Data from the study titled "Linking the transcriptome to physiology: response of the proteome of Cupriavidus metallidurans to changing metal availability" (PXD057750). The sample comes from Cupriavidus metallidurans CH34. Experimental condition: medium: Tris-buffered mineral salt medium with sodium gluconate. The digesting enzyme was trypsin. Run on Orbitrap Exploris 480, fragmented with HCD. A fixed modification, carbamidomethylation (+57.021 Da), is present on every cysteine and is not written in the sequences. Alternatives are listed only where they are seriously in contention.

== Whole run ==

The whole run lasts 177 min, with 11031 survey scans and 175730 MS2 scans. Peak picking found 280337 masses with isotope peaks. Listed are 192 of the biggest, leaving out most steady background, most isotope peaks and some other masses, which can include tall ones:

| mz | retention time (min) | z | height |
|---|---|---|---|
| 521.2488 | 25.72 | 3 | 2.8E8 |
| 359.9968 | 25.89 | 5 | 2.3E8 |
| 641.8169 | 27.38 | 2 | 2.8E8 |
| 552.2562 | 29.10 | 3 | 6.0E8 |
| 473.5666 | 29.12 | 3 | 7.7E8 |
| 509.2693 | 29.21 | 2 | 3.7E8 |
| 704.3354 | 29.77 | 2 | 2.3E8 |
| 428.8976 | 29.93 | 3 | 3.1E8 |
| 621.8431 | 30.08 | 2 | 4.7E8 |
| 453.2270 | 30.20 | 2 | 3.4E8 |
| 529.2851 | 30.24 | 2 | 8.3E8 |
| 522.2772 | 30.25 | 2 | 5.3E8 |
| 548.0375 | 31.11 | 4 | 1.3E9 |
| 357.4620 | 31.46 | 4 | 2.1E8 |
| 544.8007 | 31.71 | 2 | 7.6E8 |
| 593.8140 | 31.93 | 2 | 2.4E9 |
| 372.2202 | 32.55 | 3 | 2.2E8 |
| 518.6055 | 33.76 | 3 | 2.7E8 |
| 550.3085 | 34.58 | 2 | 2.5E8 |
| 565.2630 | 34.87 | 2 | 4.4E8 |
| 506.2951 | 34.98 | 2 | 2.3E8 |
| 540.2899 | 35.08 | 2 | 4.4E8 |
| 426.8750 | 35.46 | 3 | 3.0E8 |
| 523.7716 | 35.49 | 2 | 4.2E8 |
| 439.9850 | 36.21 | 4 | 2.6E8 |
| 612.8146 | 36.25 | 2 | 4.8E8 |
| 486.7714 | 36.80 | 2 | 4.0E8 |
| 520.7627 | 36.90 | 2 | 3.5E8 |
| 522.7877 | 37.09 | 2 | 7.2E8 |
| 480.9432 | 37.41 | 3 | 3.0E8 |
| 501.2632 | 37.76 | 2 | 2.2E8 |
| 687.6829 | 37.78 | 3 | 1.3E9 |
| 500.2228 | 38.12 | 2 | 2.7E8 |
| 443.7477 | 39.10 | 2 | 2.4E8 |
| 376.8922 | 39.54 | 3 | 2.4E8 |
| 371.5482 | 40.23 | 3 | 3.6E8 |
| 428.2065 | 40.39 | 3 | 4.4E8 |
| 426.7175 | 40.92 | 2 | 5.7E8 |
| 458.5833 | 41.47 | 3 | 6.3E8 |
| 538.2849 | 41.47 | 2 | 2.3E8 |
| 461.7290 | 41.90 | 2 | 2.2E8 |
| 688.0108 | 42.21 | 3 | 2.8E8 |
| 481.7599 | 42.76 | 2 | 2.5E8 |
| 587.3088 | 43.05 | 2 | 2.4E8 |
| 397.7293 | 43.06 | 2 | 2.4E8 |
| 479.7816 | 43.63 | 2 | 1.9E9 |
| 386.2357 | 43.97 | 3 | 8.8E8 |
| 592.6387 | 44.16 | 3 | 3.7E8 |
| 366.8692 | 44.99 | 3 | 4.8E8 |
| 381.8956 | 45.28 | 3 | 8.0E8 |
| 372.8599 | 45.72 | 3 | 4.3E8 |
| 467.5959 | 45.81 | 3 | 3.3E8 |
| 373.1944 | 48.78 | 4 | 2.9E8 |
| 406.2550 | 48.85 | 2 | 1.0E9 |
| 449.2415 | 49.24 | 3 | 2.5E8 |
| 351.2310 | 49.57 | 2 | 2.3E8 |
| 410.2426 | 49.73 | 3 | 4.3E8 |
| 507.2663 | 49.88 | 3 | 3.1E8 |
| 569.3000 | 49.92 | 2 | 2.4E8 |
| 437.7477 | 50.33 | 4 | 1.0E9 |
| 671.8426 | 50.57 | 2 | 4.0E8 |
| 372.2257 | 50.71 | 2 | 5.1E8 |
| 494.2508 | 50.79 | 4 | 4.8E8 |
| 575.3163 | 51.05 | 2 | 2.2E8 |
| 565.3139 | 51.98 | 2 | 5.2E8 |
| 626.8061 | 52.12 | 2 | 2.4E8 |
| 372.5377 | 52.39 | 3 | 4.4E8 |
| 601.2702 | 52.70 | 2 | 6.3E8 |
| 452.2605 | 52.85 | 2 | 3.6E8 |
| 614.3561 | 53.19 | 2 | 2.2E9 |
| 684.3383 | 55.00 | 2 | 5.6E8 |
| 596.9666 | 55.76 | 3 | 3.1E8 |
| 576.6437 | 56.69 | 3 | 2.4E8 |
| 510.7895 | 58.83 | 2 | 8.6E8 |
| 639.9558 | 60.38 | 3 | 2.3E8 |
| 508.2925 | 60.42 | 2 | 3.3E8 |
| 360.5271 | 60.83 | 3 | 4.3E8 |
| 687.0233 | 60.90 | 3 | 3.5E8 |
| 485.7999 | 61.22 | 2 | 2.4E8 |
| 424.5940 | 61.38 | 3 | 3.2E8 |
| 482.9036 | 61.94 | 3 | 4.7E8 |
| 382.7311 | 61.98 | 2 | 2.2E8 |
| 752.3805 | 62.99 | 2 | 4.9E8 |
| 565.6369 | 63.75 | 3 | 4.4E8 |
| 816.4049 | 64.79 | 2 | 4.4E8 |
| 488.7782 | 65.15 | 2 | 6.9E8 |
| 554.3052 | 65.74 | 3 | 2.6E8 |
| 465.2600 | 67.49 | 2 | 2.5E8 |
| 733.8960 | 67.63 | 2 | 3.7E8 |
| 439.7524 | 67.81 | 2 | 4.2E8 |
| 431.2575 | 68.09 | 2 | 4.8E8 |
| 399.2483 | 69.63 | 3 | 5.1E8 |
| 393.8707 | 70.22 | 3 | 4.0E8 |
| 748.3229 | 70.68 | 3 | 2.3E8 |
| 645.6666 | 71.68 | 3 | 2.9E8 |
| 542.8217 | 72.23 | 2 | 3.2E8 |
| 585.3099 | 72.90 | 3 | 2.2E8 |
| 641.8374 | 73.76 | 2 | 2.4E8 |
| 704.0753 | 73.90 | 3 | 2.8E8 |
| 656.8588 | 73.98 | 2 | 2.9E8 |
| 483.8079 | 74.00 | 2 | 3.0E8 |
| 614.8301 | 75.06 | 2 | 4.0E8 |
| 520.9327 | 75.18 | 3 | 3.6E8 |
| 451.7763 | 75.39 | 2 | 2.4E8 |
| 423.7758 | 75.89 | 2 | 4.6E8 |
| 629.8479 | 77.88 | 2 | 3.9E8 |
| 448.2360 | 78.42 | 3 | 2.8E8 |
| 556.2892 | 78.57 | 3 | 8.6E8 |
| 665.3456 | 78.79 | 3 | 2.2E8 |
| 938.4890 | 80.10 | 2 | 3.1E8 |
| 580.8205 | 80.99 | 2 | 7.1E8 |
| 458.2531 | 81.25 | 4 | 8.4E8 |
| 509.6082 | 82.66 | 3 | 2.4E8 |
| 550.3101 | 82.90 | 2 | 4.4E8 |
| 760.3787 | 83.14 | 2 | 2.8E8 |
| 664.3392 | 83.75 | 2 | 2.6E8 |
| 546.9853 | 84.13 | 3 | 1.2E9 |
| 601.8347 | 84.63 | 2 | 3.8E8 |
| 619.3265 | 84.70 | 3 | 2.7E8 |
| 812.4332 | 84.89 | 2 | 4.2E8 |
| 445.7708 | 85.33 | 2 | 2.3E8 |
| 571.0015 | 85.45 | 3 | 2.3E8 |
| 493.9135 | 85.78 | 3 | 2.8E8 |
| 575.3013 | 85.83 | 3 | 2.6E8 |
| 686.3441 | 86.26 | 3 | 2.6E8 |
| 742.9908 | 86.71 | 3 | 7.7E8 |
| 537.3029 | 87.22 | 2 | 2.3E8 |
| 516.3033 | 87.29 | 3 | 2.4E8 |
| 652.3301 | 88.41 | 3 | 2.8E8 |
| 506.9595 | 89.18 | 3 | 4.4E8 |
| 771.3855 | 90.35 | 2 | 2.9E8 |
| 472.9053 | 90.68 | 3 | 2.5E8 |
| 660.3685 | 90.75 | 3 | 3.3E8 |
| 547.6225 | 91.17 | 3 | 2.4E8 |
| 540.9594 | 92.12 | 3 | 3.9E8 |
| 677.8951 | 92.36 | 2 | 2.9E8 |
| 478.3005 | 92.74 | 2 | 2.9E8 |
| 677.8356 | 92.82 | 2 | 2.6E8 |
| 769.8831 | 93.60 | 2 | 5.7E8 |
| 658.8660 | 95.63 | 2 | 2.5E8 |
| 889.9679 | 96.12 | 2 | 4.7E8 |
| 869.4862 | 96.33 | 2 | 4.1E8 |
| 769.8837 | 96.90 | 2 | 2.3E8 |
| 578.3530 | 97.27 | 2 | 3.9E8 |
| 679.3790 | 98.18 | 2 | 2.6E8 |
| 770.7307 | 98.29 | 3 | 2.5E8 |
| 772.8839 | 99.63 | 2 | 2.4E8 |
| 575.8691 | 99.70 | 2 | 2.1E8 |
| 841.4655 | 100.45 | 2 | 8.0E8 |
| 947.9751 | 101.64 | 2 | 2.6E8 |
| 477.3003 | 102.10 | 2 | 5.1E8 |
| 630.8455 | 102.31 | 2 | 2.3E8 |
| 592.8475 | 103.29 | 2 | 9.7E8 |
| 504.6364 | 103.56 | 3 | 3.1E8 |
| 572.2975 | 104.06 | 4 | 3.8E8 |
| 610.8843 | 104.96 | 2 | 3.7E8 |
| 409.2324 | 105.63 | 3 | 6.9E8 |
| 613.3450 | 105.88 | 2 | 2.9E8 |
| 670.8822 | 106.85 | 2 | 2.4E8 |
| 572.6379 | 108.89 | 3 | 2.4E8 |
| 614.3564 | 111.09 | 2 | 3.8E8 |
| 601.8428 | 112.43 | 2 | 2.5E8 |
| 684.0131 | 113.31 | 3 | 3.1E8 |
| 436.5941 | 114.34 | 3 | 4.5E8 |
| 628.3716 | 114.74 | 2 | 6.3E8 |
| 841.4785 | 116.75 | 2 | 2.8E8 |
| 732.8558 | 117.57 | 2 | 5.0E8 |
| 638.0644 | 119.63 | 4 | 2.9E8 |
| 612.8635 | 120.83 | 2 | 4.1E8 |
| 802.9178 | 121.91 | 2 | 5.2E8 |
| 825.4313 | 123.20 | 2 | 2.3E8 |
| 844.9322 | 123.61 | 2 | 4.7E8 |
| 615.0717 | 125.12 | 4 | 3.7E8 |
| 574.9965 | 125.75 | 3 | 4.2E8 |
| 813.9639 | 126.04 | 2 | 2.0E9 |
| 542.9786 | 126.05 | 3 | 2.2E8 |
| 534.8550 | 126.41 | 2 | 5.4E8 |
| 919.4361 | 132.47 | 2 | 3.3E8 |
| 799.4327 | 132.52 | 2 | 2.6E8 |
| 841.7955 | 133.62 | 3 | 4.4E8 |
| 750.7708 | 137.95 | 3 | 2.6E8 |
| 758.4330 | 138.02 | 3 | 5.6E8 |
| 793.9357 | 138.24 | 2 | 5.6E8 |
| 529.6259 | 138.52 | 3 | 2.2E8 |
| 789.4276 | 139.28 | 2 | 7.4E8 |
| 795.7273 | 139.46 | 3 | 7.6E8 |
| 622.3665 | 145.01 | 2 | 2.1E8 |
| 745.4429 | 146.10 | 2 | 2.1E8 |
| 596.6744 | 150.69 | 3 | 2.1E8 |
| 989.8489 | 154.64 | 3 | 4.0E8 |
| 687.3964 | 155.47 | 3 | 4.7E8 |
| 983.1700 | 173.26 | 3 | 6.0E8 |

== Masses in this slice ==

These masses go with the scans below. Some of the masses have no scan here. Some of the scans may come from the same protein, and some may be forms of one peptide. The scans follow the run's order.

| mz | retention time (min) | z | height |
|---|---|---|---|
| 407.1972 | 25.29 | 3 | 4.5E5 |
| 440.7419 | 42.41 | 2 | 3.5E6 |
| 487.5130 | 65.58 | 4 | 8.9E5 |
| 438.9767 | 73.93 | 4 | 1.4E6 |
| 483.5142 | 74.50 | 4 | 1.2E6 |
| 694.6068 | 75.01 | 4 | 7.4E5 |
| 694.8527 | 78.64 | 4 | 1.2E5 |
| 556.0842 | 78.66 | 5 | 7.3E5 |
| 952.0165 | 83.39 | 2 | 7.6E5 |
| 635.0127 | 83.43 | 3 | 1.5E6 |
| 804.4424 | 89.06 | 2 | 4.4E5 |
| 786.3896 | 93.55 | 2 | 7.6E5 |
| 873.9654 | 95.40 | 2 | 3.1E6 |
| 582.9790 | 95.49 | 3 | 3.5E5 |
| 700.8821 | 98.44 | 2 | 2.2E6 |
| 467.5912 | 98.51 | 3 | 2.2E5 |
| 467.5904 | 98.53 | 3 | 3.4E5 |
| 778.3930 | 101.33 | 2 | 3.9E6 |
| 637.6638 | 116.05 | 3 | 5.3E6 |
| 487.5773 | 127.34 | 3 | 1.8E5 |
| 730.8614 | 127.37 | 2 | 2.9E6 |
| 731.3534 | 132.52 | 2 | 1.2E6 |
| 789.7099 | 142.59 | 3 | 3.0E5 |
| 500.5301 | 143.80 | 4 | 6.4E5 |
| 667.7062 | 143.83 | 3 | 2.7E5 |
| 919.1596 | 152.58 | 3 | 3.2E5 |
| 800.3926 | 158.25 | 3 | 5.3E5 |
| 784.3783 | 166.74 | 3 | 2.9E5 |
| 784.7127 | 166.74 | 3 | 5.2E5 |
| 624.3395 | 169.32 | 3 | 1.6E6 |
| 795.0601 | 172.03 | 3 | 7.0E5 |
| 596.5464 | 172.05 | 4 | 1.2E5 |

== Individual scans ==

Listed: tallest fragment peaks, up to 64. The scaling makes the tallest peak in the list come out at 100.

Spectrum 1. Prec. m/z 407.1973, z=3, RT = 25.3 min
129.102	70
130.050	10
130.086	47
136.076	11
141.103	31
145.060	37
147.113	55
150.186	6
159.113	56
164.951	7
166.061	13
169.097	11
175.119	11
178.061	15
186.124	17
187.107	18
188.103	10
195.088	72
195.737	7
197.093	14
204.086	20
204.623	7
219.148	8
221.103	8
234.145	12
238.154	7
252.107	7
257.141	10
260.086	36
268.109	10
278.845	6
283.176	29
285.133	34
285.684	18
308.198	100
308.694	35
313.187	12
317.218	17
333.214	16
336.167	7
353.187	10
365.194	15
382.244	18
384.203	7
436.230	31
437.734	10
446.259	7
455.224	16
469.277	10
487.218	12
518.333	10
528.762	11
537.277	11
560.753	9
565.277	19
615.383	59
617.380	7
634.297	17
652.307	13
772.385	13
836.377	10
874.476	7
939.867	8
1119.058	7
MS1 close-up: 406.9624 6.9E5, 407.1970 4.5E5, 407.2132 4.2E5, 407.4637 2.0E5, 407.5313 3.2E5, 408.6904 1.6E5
Sequences that fit:
1. VFHNM[+15.9949]EEGLK, 99%
Protein: Aspartate carbamoyltransferase catalytic subunit (pyrB, Q1LJR3)
Matched peaks:
129.102 y1-H2O
130.086 y1-NH3
147.113 y1
159.113 y3 2+
219.148 a2
317.218 y3
384.203 b3
446.259 y4
455.224 y8-CH4SO 2+
487.218 y8 2+
528.762 y9-CH4SO 2+
560.753 y9 2+
772.385 y7-CH4SO
836.377 y7

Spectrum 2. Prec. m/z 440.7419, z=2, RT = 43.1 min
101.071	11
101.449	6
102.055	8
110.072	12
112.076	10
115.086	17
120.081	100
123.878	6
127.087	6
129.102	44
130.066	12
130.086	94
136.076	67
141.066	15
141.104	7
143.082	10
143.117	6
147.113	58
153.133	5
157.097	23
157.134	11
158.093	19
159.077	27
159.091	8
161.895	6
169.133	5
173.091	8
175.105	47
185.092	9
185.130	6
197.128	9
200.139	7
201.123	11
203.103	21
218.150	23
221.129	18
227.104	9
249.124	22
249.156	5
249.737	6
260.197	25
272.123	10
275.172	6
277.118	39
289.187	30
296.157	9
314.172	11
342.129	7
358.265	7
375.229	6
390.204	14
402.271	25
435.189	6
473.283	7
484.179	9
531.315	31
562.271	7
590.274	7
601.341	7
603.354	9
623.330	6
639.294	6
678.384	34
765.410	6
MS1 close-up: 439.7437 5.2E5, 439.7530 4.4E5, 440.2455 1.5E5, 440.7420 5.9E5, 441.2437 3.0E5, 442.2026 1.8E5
Sequences that fit:
1. TTFEIAAK, 99%
Protein: Aspartate carbamoyltransferase catalytic subunit (pyrB, Q1LJR3)
Matched peaks:
102.055 imm(E)
115.086 internal AA-CO
120.081 imm(F)
129.102 y1-H2O
130.086 y1-NH3
143.082 internal AA
147.113 y1
157.134 internal IA-CO
185.092 b2-H2O
185.130 internal IA
200.139 y2-H2O
201.123 y2-NH3
203.103 b2
218.150 y2
221.129 internal TF-CO
249.124 internal TF
277.118 internal FE
289.187 y3
314.172 internal EIA
390.204 internal FEI
402.271 y4
531.315 y5
678.384 y6

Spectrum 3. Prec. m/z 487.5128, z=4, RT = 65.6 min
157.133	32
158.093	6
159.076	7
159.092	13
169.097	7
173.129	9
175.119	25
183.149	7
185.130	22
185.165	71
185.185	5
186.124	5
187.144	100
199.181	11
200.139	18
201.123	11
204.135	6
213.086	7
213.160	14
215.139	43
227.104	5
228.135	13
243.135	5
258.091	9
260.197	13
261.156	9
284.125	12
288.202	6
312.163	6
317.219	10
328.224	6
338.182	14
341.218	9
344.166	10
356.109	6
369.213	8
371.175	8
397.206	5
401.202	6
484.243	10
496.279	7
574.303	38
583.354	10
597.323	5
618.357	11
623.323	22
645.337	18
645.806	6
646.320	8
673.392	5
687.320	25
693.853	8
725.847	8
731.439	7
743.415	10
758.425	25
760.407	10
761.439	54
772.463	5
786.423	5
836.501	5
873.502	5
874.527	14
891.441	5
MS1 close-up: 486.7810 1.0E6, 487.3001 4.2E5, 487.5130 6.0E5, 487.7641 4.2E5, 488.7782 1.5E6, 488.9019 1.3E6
Sequences that fit:
1. LALAKPDAIVMHPGPM[+15.9949]NR, 60%
2. something unlisted, 40%
Protein: Aspartate carbamoyltransferase catalytic subunit (pyrB, Q1LJR3), if the peptide is right
Matched peaks:
157.133 a2
158.093 y1-NH3
175.119 y1
185.130 b2
344.166 y6 2+
484.243 y13 3+
623.323 y6-CH4SO
687.320 y6
693.853 y13-CH4SO 2+
725.847 y13 2+
Likely interfering peptide: TLLAPCLGK (2+), giving y2 204.135, b2 215.139, y3 317.219, b3 328.224, y5 574.303, y6 645.337, y7 758.425

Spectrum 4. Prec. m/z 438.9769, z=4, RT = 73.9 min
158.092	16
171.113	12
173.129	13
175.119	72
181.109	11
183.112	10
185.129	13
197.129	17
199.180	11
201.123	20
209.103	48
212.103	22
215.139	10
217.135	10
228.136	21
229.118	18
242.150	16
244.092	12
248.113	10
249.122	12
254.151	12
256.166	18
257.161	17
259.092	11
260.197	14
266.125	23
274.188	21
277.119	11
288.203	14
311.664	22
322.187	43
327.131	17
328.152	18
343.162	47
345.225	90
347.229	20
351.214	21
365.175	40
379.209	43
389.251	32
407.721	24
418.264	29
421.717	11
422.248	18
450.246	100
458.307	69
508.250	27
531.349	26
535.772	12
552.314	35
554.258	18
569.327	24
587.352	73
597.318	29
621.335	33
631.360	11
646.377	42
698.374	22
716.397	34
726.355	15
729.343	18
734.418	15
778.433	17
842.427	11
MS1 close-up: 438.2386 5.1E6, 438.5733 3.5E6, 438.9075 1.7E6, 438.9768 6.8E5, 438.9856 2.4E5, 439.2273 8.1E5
Sequences that fit:
1. HAHPTQGLLDMYTIR, 99%
Protein: Aspartate carbamoyltransferase catalytic subunit (pyrB, Q1LJR3)
Matched peaks:
158.092 y1-NH3
175.119 y1
181.109 a2
209.103 b2
288.203 y2
328.152 b3-H2O
365.175 b7 2+
389.251 y3
421.717 b8 2+
535.772 b10 2+
552.314 y4
729.343 b7
842.427 b8
Likely interfering peptide: HAGIAFEEIAVR (3+), giving b3 266.125, y2 274.188, y3 345.225, b4 379.209, b5 450.246, y4 458.307, y5 587.352, b6 597.318, y6 716.397, b7 726.355

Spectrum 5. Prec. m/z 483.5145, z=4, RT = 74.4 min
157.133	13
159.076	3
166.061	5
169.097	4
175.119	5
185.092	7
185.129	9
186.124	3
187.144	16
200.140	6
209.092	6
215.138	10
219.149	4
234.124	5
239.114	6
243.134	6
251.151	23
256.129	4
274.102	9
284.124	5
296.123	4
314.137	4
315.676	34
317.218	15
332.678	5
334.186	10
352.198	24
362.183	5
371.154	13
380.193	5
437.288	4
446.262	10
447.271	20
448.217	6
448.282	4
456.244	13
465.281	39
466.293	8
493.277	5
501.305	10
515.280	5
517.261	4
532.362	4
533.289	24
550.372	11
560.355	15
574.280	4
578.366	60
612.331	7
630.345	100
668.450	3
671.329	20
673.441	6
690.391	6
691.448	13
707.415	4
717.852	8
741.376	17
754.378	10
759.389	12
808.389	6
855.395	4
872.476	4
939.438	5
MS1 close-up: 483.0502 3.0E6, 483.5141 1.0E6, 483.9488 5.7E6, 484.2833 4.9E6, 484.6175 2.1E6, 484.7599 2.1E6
Sequences that fit:
1. LALAKPDAIVMHPGPMNR, 90%
Protein: Aspartate carbamoyltransferase catalytic subunit (pyrB, Q1LJR3)
Matched peaks:
157.133 a2
175.119 y1
185.129 b2
447.271 b9 2+
517.261 y4
574.280 y5
671.329 y6
717.852 y13 2+
808.389 y7
939.438 y8

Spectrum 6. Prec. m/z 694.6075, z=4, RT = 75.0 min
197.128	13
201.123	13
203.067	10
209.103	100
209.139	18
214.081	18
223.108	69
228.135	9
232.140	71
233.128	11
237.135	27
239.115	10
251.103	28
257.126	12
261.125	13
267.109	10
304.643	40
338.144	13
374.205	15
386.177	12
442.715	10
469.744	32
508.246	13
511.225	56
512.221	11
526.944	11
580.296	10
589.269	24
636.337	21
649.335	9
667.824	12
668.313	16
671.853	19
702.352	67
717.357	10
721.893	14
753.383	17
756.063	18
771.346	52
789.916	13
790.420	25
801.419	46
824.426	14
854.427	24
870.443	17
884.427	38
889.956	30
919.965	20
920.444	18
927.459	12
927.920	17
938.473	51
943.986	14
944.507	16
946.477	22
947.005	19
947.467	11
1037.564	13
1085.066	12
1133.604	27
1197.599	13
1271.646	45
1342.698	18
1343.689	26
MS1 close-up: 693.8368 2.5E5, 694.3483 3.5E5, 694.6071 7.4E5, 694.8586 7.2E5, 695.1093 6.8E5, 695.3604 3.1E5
Sequences that fit:
1. HASSGAPYLIAEHVAPHVHVINAGDGR, 99%
Protein: Aspartate carbamoyltransferase catalytic subunit (pyrB, Q1LJR3)
Matched peaks:
209.103 b2
209.139 internal HV-CO
228.135 internal IN
232.140 y2
233.128 internal PY-CO
237.135 internal HV
239.115 internal EH-CO
261.125 internal PY
267.109 internal EH
304.643 b7 2+
338.144 internal AEH
374.205 internal PYL
386.177 b8 2+
442.715 b9 2+
469.744 y9 2+
511.225 b6
526.944 y15 3+
580.296 b17 3+
589.269 y6
636.337 y12 2+
667.824 b13 2+
671.853 y13 2+
702.352 y7
717.357 b14 2+
771.346 b8
789.916 y15 2+
790.420 y15 2+ isotope
801.419 y8
854.427 y16 2+
884.427 b9
889.956 y17 2+
938.473 y9
1037.564 y10
1085.066 b21-H2O 2+
1197.599 b12
1271.646 y12
1342.698 y13

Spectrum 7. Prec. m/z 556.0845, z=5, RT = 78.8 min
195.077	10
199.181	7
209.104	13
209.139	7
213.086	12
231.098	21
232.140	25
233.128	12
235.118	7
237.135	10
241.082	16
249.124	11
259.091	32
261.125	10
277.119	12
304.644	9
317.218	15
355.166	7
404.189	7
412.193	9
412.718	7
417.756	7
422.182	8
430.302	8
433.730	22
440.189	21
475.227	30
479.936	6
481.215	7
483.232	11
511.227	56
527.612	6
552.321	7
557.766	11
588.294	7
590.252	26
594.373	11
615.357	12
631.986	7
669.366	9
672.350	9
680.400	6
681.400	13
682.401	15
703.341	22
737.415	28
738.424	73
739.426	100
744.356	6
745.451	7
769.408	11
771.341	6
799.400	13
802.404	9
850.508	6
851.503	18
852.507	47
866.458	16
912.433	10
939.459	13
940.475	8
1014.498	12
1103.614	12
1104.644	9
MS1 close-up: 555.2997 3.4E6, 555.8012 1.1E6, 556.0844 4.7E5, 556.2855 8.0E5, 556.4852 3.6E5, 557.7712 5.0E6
Relative to scan 6, this peptide measures about 0.99 Da heavier. The peaks in common include that scan's b2, b6, b7 2+, b8 and y2. Moved by the same mass, divided by the ion's charge: scan 6's y6 to 590.252, y7 to 703.341, y8 to 802.404, y9 to 939.459, y13 2+ to 672.350.
Sequences that fit:
1. HASSGAPYLIAEHVAPHVHVIN[+0.9840]AGDGR, 99%
Protein: Aspartate carbamoyltransferase catalytic subunit (pyrB, Q1LJR3)
Matched peaks:
209.104 b2
232.140 y2
304.644 b7 2+
404.189 y4
412.193 a5
422.182 b5-H2O
440.189 b5
475.227 y5
483.232 a6
511.227 b6
588.294 y11 2+
590.252 y6
669.366 y19 3+
672.350 y13 2+
703.341 y7
771.341 b8
802.404 y8
939.459 y9

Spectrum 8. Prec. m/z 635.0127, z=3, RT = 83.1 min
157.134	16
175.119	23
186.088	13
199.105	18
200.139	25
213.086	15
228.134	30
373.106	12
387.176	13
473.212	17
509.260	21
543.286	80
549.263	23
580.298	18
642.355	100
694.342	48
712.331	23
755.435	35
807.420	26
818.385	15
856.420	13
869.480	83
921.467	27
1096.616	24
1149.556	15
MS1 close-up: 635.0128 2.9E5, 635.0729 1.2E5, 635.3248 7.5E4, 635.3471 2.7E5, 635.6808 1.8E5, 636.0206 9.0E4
Sequences that fit:
1. RLSADVLNLNINASSTSK, 99%
Protein: Aspartate carbamoyltransferase catalytic subunit (pyrB, Q1LJR3)
Matched peaks:
186.088 internal NA
200.139 internal LN-CO
228.134 internal LN
509.260 y5
543.286 b5
580.298 y6
642.355 b6
694.342 y7
755.435 b7
807.420 y8
869.480 b8
921.467 y9
1096.616 b10

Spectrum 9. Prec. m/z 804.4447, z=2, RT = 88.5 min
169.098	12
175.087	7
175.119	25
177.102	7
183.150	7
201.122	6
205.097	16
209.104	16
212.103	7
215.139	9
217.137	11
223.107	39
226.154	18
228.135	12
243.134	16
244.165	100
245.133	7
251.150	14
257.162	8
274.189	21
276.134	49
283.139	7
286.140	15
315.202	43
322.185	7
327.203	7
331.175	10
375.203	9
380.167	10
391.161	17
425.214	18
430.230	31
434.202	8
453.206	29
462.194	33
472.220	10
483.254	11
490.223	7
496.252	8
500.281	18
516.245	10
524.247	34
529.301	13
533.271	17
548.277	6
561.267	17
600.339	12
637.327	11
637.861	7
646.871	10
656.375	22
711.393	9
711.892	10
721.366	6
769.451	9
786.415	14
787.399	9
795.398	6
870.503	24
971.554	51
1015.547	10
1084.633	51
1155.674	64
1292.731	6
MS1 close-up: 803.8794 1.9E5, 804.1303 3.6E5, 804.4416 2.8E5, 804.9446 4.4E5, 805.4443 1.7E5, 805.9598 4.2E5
Sequences that fit:
1. SDIHALTTLGVPEVR, 99%
Protein: Aspartate carbamoyltransferase catalytic subunit (pyrB, Q1LJR3)
Matched peaks:
175.119 y1
257.162 y2-NH3
274.189 y2
322.185 internal IHA
425.214 a4
453.206 b4
483.254 y4-NH3
496.252 a5
500.281 y4
524.247 b5
637.327 b6
637.861 y12-H2O 2+
646.871 y12 2+
656.375 y6
769.451 y7
870.503 y8
971.554 y9
1084.633 y10
1155.674 y11
1292.731 y12

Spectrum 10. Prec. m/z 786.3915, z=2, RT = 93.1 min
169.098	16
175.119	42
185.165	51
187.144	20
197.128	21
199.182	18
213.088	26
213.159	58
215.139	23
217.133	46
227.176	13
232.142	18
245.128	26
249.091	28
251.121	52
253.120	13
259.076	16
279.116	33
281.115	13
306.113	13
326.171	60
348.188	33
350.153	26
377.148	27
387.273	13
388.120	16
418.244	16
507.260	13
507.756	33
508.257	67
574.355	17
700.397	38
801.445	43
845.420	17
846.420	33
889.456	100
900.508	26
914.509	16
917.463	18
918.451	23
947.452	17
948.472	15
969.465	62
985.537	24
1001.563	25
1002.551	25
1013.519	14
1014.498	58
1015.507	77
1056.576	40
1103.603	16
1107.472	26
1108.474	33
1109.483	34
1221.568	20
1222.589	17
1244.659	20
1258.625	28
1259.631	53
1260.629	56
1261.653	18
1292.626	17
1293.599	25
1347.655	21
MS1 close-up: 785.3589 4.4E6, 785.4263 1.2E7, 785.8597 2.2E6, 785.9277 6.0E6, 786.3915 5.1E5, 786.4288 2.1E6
Sequences that fit:
1. M[+15.9949]TGALLPSAQEYFK, 90%
Protein: Aspartate carbamoyltransferase catalytic subunit (pyrB, Q1LJR3)
Matched peaks:
249.091 b2
306.113 b3
377.148 b4
969.465 y8

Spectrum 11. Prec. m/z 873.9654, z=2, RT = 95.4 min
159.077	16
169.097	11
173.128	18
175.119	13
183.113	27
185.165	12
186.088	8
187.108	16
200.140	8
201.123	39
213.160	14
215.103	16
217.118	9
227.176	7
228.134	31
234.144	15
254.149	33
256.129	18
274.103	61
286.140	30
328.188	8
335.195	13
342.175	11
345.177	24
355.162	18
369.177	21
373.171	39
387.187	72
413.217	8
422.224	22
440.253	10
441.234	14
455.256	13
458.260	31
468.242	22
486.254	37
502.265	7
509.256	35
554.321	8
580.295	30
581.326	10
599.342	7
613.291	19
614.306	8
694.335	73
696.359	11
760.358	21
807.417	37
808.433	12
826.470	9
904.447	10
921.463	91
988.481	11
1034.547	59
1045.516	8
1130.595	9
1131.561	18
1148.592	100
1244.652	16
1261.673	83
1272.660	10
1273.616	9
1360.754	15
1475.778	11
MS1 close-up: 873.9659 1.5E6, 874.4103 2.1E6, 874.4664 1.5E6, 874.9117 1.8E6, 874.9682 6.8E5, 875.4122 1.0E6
Compared with scan 8, this peptide measures about 156.10 Da lighter. Recurring here: that scan's y5, y6, y7, y8 and y9. Moved by the same mass: scan 8's b5 to 387.187 (b4 here), b6 to 486.254 (b5 here), b7 to 599.342 (b6 here).
Sequences that fit:
1. LSADVLNLNINASSTSK, 99%
Protein: Aspartate carbamoyltransferase catalytic subunit (pyrB, Q1LJR3)
Matched peaks:
159.077 internal SA
173.128 a2
183.113 b2-H2O
185.165 internal VL-CO
186.088 internal NA
187.108 internal DV-CO
200.140 internal LN-CO
201.123 b2
213.160 internal VL
215.103 internal DV
217.118 y2-NH3
228.134 internal LN
234.144 y2
254.149 b3-H2O
274.103 internal SAD
286.140 internal ADV
328.188 internal DVL
335.195 y3
342.175 internal NLN
369.177 b4-H2O
373.171 internal SADV
387.187 b4
413.217 internal NINA
422.224 y4
458.260 a5
468.242 b5-H2O
486.254 b5
509.256 y5
580.295 y6
581.326 b6-H2O
599.342 b6
694.335 y7
696.359 b7-NH3
807.417 y8
826.470 b8
921.463 y9
1034.547 y10
1131.561 y11-NH3
1148.592 y11
1244.652 y12-NH3
1261.673 y12
1360.754 y13
1475.778 y14

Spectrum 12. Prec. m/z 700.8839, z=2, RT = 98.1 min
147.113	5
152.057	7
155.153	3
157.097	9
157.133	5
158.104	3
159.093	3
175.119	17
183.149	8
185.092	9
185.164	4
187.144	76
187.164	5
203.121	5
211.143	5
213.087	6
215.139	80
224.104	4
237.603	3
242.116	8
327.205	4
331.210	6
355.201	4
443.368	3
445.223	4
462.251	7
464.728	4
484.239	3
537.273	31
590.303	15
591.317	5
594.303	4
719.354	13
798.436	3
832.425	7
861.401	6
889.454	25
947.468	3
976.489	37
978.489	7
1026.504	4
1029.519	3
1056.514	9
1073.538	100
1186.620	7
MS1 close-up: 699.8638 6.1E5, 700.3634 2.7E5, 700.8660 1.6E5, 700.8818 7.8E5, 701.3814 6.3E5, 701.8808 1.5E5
Sequences that fit:
1. TLLPSGLEQMGVR, 99%
Protein: Aspartate carbamoyltransferase catalytic subunit (pyrB, Q1LJR3)
Matched peaks:
157.097 internal GV
175.119 y1
183.149 internal LP-CO
185.092 internal PS
187.144 a2
211.143 internal LP
215.139 b2
331.210 y3
445.223 y8 2+
462.251 y4
484.239 internal PSGLE
537.273 y10 2+
590.303 y5
719.354 y6
832.425 y7
889.454 y8
976.489 y9
1056.514 y10-NH3
1073.538 y10
1186.620 y11

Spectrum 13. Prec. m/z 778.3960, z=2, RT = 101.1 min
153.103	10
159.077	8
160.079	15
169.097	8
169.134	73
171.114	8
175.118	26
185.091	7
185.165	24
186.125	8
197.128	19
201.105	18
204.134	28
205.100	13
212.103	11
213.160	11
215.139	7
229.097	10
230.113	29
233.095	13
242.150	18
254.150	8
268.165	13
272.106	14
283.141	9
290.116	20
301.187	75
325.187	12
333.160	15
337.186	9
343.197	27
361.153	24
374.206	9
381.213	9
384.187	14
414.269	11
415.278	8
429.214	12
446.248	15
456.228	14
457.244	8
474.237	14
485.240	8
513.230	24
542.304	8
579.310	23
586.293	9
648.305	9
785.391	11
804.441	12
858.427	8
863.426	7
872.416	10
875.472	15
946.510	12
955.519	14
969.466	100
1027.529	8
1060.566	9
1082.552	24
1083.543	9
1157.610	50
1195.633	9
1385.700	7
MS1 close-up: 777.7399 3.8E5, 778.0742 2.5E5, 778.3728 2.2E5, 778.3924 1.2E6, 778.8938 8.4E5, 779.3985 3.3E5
Against scan 10, this peptide measures about 15.99 Da lighter. Shared peaks include that scan's y8. Shifted by that mass: scan 10's b2 to 233.095, b3 to 290.116, b4 to 361.153.
Sequences that fit:
1. MTGALLPSAQEYFK, 99%
Protein: Aspartate carbamoyltransferase catalytic subunit (pyrB, Q1LJR3)
Matched peaks:
205.100 a2
212.103 internal TGA-H2O
230.113 internal TGA
233.095 b2
242.150 internal GAL
272.106 b3-H2O
290.116 b3
333.160 a4
343.197 internal TGAL
361.153 b4
384.187 internal PSAQ
456.228 b5-H2O
457.244 y3
474.237 b5
485.240 y8 2+
513.230 internal PSAQE
586.293 y4
872.416 y7
969.466 y8
1082.552 y9
1195.633 y10
Likely interfering peptide: VAPMPNAAQMVASIR (2+), giving b2 171.114, y1 175.118, b3 268.165, y7 804.441, y8 875.472, y9 946.510, y11 1157.610, y13 1385.700

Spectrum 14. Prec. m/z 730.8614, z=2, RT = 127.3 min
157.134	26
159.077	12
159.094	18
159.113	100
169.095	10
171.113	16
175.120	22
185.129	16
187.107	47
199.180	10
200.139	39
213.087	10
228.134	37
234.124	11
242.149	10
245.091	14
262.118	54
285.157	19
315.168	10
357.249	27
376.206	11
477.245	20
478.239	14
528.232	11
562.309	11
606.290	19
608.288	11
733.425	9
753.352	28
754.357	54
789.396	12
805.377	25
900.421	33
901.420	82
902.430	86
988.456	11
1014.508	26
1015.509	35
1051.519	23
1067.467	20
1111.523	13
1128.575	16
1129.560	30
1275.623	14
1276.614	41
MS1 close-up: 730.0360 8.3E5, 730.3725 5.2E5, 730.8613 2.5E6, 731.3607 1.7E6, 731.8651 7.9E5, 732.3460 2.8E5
Sequences that fit:
1. SVFNLFFENSTR, 99%
Protein: Aspartate carbamoyltransferase catalytic subunit (pyrB, Q1LJR3)
Matched peaks:
159.113 a2
169.095 b2-H2O
175.120 y1
187.107 b2
477.245 y4
606.290 y5
753.352 y6
900.421 y7

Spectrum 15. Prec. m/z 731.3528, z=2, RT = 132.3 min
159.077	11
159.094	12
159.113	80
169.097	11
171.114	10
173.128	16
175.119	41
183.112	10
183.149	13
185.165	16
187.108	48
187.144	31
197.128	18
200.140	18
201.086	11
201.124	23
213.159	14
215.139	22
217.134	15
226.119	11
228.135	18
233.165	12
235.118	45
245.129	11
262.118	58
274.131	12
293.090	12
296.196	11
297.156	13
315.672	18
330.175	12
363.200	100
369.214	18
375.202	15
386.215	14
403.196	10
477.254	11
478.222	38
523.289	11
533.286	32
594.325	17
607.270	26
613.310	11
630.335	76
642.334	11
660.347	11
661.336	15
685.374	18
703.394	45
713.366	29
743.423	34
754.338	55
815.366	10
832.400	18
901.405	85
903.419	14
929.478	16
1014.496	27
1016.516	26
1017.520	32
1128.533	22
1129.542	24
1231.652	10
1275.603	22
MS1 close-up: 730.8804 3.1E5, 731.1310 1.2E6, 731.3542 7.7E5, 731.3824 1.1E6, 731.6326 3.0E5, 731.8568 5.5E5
Against scan 14, this peptide measures about 0.98 Da heavier. The peaks in common include that scan's b2 and y1. Shifted by that mass: that scan's y4 to 478.222, y5 to 607.270, y6 to 754.338, y7 to 901.405.
Sequences that fit:
1. SVFNLFFEN[+0.9840]STR, 99%
Protein: Aspartate carbamoyltransferase catalytic subunit (pyrB, Q1LJR3)
Matched peaks:
159.113 a2
169.097 b2-H2O
175.119 y1
187.108 b2
363.200 y3
375.202 internal FNL
478.222 y4
607.270 y5
754.338 y6
901.405 y7
1014.496 y8
1128.533 y9
1129.542 y9 isotope
1275.603 y10

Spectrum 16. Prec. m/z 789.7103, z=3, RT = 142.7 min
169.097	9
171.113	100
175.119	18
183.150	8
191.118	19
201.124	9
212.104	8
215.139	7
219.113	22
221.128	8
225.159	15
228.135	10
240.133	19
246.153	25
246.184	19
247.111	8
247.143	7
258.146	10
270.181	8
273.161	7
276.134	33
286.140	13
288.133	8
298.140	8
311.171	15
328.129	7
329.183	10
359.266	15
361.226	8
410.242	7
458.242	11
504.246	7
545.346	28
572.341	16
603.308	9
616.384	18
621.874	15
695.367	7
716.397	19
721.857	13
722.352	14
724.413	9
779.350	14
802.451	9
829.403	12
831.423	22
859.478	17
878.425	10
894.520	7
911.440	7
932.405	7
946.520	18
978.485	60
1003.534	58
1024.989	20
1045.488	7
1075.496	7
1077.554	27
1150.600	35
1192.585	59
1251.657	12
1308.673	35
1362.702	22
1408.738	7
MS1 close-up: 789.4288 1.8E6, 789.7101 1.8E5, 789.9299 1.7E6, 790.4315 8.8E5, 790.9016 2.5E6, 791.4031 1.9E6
Sequences that fit:
1. DM[+15.9949]ITHILDTASQFVSLSDSDR, 60%
2. something unlisted, 40%
Protein: Aspartate carbamoyltransferase catalytic subunit (pyrB, Q1LJR3), if the peptide is right
Matched peaks:
175.119 y1
504.246 y9-H2O 2+
779.350 y7
829.403 b15-H2O 2+
878.425 y8
Likely interfering peptide: VAVGTFGSGWAWLVK (2+), giving b2 171.113, b3 270.181, y3 359.266, y4 545.346, y5 616.384, y7 859.478, y8 946.520, y9 1003.534, y10 1150.600, y11 1251.657, y12 1308.673

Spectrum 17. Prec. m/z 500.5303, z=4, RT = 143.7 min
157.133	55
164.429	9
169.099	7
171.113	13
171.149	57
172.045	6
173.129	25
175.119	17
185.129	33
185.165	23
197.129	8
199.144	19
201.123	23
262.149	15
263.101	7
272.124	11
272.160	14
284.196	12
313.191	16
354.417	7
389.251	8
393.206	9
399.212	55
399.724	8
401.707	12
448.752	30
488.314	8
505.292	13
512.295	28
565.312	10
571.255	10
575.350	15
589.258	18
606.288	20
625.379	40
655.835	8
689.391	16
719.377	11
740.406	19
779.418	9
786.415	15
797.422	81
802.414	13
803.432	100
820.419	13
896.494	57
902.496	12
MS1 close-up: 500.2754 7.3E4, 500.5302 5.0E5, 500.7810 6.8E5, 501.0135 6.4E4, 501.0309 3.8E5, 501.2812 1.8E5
Sequences that fit:
1. KDFTNLTVAIVGDILHSR, 99%
Protein: Aspartate carbamoyltransferase catalytic subunit (pyrB, Q1LJR3)
Matched peaks:
157.133 internal AI-CO
171.113 internal VA
173.129 internal TV-CO
175.119 y1
185.129 internal AI
201.123 internal TV
262.149 y2
263.101 internal DF
272.124 internal VGD
272.160 internal TVA
284.196 internal VAI
313.191 y5 2+
399.212 y3
401.707 b7-H2O 2+
448.752 y8 2+
505.292 y9 2+
512.295 y4
589.258 b5-NH3
606.288 b5
625.379 y5
719.377 b6
740.406 y6
779.418 y7-H2O
797.422 y7
802.414 b7-H2O
820.419 b7
896.494 y8

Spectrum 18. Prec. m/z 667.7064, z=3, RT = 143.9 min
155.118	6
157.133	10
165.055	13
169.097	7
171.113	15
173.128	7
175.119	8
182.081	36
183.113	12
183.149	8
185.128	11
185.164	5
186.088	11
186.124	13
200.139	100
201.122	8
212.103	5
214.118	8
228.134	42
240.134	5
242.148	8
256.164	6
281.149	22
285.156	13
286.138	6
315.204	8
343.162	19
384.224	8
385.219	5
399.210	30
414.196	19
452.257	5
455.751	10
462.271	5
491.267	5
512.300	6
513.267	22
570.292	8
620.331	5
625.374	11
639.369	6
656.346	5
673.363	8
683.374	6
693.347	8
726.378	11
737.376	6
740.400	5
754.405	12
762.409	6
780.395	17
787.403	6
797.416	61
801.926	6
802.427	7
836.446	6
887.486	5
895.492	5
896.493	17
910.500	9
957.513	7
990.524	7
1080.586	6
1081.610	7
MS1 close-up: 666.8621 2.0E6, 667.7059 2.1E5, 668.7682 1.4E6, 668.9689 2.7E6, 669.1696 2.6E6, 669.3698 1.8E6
Sequences that fit:
1. KDFTNLTVAIVGDILHSR as its M+2 isotope, 90%
Protein: Aspartate carbamoyltransferase catalytic subunit (pyrB, Q1LJR3)
Matched peaks:
175.119 y1
286.138 internal GDI
399.210 y3
512.300 y4
625.374 y5
740.400 y6
780.395 y7-NH3
797.416 y7
896.493 y8
990.524 b9

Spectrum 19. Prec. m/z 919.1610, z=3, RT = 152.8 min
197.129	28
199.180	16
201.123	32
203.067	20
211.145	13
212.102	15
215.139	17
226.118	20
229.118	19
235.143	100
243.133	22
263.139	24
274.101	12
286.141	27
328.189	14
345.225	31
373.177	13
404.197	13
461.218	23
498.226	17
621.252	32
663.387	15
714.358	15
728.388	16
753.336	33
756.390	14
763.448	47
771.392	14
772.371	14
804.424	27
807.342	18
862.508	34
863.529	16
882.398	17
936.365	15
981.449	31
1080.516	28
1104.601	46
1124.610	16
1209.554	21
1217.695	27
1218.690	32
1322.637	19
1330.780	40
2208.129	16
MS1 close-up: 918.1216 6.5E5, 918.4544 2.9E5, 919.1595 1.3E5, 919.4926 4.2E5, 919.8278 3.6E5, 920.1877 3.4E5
Sequences that fit:
1. GVEIDSAVADGPQSVILNQVTFGIAVR, 90%
Protein: Aspartate carbamoyltransferase catalytic subunit (pyrB, Q1LJR3)
Matched peaks:
274.101 internal DSA
286.141 b3
345.225 y3
763.448 y7
771.392 b8
862.508 y8
1104.601 y10
1217.695 y11
1218.690 y11 isotope
1330.780 y12

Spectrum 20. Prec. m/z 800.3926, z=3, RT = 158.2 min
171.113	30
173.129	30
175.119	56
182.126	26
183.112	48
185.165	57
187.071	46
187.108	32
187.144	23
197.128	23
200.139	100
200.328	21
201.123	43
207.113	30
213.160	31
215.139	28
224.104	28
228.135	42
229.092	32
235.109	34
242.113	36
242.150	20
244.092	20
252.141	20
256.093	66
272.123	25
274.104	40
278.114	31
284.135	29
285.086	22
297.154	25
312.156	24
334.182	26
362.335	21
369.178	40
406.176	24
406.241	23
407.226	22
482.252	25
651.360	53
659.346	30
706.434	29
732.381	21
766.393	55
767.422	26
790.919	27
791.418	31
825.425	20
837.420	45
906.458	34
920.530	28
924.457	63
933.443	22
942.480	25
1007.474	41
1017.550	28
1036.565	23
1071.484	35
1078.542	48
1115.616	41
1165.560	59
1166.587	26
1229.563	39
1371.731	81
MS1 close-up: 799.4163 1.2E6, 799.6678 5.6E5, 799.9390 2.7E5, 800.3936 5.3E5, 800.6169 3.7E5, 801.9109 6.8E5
Sequences that fit:
1. GESLLDTINNLSAM[+15.9949]SADMFVVR, 90%
Protein: Aspartate carbamoyltransferase catalytic subunit (pyrB, Q1LJR3)
Matched peaks:
175.119 y1
187.071 b2
256.093 b3-H2O
274.104 b3
369.178 b4-H2O
482.252 b5-H2O
651.360 y5
766.393 y6
837.420 y7
906.458 y8-H2O
924.457 y8
1071.484 y9
1165.560 y11-CH4SO
1229.563 y11

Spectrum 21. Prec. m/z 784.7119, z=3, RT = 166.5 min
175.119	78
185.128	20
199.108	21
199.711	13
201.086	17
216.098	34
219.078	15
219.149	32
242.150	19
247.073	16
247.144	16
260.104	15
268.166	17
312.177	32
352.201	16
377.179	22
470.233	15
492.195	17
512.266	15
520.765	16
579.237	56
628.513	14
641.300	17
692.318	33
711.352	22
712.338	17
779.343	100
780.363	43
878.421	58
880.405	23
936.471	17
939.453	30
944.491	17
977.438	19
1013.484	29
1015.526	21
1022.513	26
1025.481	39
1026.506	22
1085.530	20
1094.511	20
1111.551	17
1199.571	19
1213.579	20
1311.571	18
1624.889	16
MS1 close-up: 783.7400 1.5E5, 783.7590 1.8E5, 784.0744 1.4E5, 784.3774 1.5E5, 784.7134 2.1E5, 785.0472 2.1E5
Sequences that fit:
1. DMITHILDTASQFVSLSDSDR as its M+1 isotope, 99%
Protein: Aspartate carbamoyltransferase catalytic subunit (pyrB, Q1LJR3)
Matched peaks:
175.119 y1
216.098 internal SQ
219.078 a2
219.149 internal FV-CO
247.073 b2
247.144 internal FV
377.179 y3
470.233 b8 2+
492.195 y4
520.765 b9 2+
579.237 y5
692.318 y6
711.352 b6
779.343 y7
878.421 y8
939.453 b8
1022.513 b9-H2O
1025.481 y9
1111.551 b10

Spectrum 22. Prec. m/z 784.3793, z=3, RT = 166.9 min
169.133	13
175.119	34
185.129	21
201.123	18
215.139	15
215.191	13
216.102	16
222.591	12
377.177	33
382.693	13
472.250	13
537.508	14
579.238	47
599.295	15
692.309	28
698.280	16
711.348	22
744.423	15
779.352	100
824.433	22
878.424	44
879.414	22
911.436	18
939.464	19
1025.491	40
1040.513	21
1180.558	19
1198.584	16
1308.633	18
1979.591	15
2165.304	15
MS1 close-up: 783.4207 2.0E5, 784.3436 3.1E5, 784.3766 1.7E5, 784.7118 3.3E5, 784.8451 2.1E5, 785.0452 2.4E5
Sequences that fit:
1. DMITHILDTASQFVSLSDSDR, 99%
Protein: Aspartate carbamoyltransferase catalytic subunit (pyrB, Q1LJR3)
Matched peaks:
175.119 y1
201.123 internal SL
215.139 internal IT
377.177 y3
579.238 y5
692.309 y6
711.348 b6
779.352 y7
824.433 b7
878.424 y8
939.464 b8
1025.491 y9
1040.513 b9
1180.558 b11-H2O
1198.584 b11
1308.633 b12-H2O

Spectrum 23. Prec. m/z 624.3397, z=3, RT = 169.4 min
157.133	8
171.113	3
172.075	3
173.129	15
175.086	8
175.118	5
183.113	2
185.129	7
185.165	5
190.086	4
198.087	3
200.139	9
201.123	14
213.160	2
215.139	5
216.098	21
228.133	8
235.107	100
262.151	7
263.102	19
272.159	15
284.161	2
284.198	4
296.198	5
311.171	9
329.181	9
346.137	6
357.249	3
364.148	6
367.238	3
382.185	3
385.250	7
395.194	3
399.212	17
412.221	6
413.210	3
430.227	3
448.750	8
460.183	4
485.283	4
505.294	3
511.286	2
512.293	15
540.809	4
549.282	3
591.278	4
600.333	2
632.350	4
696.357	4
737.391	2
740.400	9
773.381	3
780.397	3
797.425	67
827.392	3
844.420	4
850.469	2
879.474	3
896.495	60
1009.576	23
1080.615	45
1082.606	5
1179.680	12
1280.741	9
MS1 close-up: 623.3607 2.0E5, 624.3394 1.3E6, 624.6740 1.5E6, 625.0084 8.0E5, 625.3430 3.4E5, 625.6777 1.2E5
Compared with scan 17, the neutral mass is about 128.09 Da lighter. Shared peaks include scan 17's y2, y3, y4, y6, y7, y8, y8 2+ and y9 2+. Shifted by that mass: scan 17's b6 to 591.278 (b5 here).
Sequences that fit:
1. DFTNLTVAIVGDILHSR, 99%
Protein: Aspartate carbamoyltransferase catalytic subunit (pyrB, Q1LJR3)
Matched peaks:
157.133 internal AI-CO
171.113 internal VA
173.129 internal TV-CO
175.118 y1
183.113 internal TV-H2O
185.129 internal AI
185.165 internal IV-CO
198.087 internal TN-H2O
200.139 internal NL-CO
201.123 internal TV
213.160 internal IV
215.139 internal LT
216.098 internal TN
228.133 internal NL
235.107 a2
262.151 y2
263.102 b2
272.159 internal TVA
284.198 internal VAI
311.171 internal TNL-H2O
329.181 internal TNL
346.137 b3-H2O
364.148 b3
382.185 y3-NH3
399.212 y3
430.227 internal TNLT
448.750 y8 2+
460.183 b4-H2O
505.294 y9 2+
512.293 y4
540.809 y10 2+
591.278 b5
632.350 y12-NH3 2+
740.400 y6
773.381 b7-H2O
780.397 y7-NH3
797.425 y7
844.420 b8-H2O
879.474 y8-NH3
896.495 y8
1009.576 y9
1080.615 y10
1179.680 y11
1280.741 y12

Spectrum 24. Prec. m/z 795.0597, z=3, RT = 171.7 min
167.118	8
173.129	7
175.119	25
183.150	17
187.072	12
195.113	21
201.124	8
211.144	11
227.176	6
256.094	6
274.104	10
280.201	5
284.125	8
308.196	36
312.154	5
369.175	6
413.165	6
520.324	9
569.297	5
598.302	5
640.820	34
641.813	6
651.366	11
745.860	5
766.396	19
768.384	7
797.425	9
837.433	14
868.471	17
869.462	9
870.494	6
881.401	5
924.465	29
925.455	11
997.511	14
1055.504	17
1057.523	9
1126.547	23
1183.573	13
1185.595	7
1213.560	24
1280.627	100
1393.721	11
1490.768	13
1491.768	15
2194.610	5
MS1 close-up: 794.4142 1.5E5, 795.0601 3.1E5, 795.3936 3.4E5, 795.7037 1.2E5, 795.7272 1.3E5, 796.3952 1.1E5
Against scan 20, this peptide measures about 16.00 Da lighter. Shared peaks include scan 20's b2, b3, y1, y5, y6, y7 and y8. Moved by the same mass: that scan's y9 to 1055.504, y11 to 1213.560.
Sequences that fit:
1. GESLLDTINNLSAMSADMFVVR, 99%
Protein: Aspartate carbamoyltransferase catalytic subunit (pyrB, Q1LJR3)
Matched peaks:
175.119 y1
187.072 b2
256.094 b3-H2O
274.104 b3
369.175 b4-H2O
520.324 y4
651.366 y5
766.396 y6
837.433 y7
924.465 y8
925.455 b9-H2O
1055.504 y9
1057.523 b10
1126.547 y10
1213.560 y11

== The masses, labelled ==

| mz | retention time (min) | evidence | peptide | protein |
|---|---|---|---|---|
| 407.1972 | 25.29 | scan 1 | VFHNM[+15.9949]EEGLK | pyrB |
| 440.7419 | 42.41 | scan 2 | TTFEIAAK | pyrB |
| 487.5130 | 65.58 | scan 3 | LALAKPDAIVMHPGPM[+15.9949]NR (uncertain) | pyrB, if the peptide is right |
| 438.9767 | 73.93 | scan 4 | HAHPTQGLLDMYTIR | pyrB |
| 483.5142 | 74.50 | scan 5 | LALAKPDAIVMHPGPMNR | pyrB |
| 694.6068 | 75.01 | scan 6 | HASSGAPYLIAEHVAPHVHVINAGDGR | pyrB |
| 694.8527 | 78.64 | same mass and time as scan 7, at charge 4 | HASSGAPYLIAEHVAPHVHVIN[+0.9840]AGDGR | pyrB |
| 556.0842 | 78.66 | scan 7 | HASSGAPYLIAEHVAPHVHVIN[+0.9840]AGDGR | pyrB |
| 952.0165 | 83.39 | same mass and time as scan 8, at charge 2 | RLSADVLNLNINASSTSK | pyrB |
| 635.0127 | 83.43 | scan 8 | RLSADVLNLNINASSTSK | pyrB |
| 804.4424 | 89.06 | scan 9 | SDIHALTTLGVPEVR | pyrB |
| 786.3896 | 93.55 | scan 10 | M[+15.9949]TGALLPSAQEYFK | pyrB |
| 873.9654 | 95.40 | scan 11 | LSADVLNLNINASSTSK | pyrB |
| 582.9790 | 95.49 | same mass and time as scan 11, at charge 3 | LSADVLNLNINASSTSK | pyrB |
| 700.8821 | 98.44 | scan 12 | TLLPSGLEQMGVR | pyrB |
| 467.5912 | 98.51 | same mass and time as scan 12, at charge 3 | TLLPSGLEQMGVR | pyrB |
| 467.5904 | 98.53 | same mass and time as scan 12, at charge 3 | TLLPSGLEQMGVR | pyrB |
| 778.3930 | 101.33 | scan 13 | MTGALLPSAQEYFK | pyrB |
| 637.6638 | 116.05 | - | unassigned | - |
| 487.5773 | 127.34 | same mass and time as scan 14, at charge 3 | SVFNLFFENSTR | pyrB |
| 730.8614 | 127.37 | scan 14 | SVFNLFFENSTR | pyrB |
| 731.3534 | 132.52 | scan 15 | SVFNLFFEN[+0.9840]STR | pyrB |
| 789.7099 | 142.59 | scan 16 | DM[+15.9949]ITHILDTASQFVSLSDSDR (uncertain) | pyrB, if the peptide is right |
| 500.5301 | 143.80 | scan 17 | KDFTNLTVAIVGDILHSR | pyrB |
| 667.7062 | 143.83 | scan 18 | KDFTNLTVAIVGDILHSR as its M+2 isotope | pyrB |
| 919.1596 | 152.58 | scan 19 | GVEIDSAVADGPQSVILNQVTFGIAVR | pyrB |
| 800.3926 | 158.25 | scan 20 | GESLLDTINNLSAM[+15.9949]SADMFVVR | pyrB |
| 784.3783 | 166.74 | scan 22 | DMITHILDTASQFVSLSDSDR | pyrB |
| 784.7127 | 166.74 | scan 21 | DMITHILDTASQFVSLSDSDR as its M+1 isotope | pyrB |
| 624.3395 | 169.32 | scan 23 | DFTNLTVAIVGDILHSR | pyrB |
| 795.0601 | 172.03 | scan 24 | GESLLDTINNLSAMSADMFVVR | pyrB |
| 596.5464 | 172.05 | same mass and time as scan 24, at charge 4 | GESLLDTINNLSAMSADMFVVR | pyrB |

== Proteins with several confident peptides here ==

- Scans 1, 2, 4, 5, 6, 7, 8, 9, 10, 11, 12, 13, 14, 15, 17, 18, 19, 20, 21, 22, 23 and 24: 16 peptides of Aspartate carbamoyltransferase catalytic subunit (pyrB, Q1LJR3). These scans cover residues 28-48, 60-71, 74-163, 167-184, 188-202, 208-230, 245-258 and 267-311 of its 323 residues. Scans 3 and 16 may belong here too.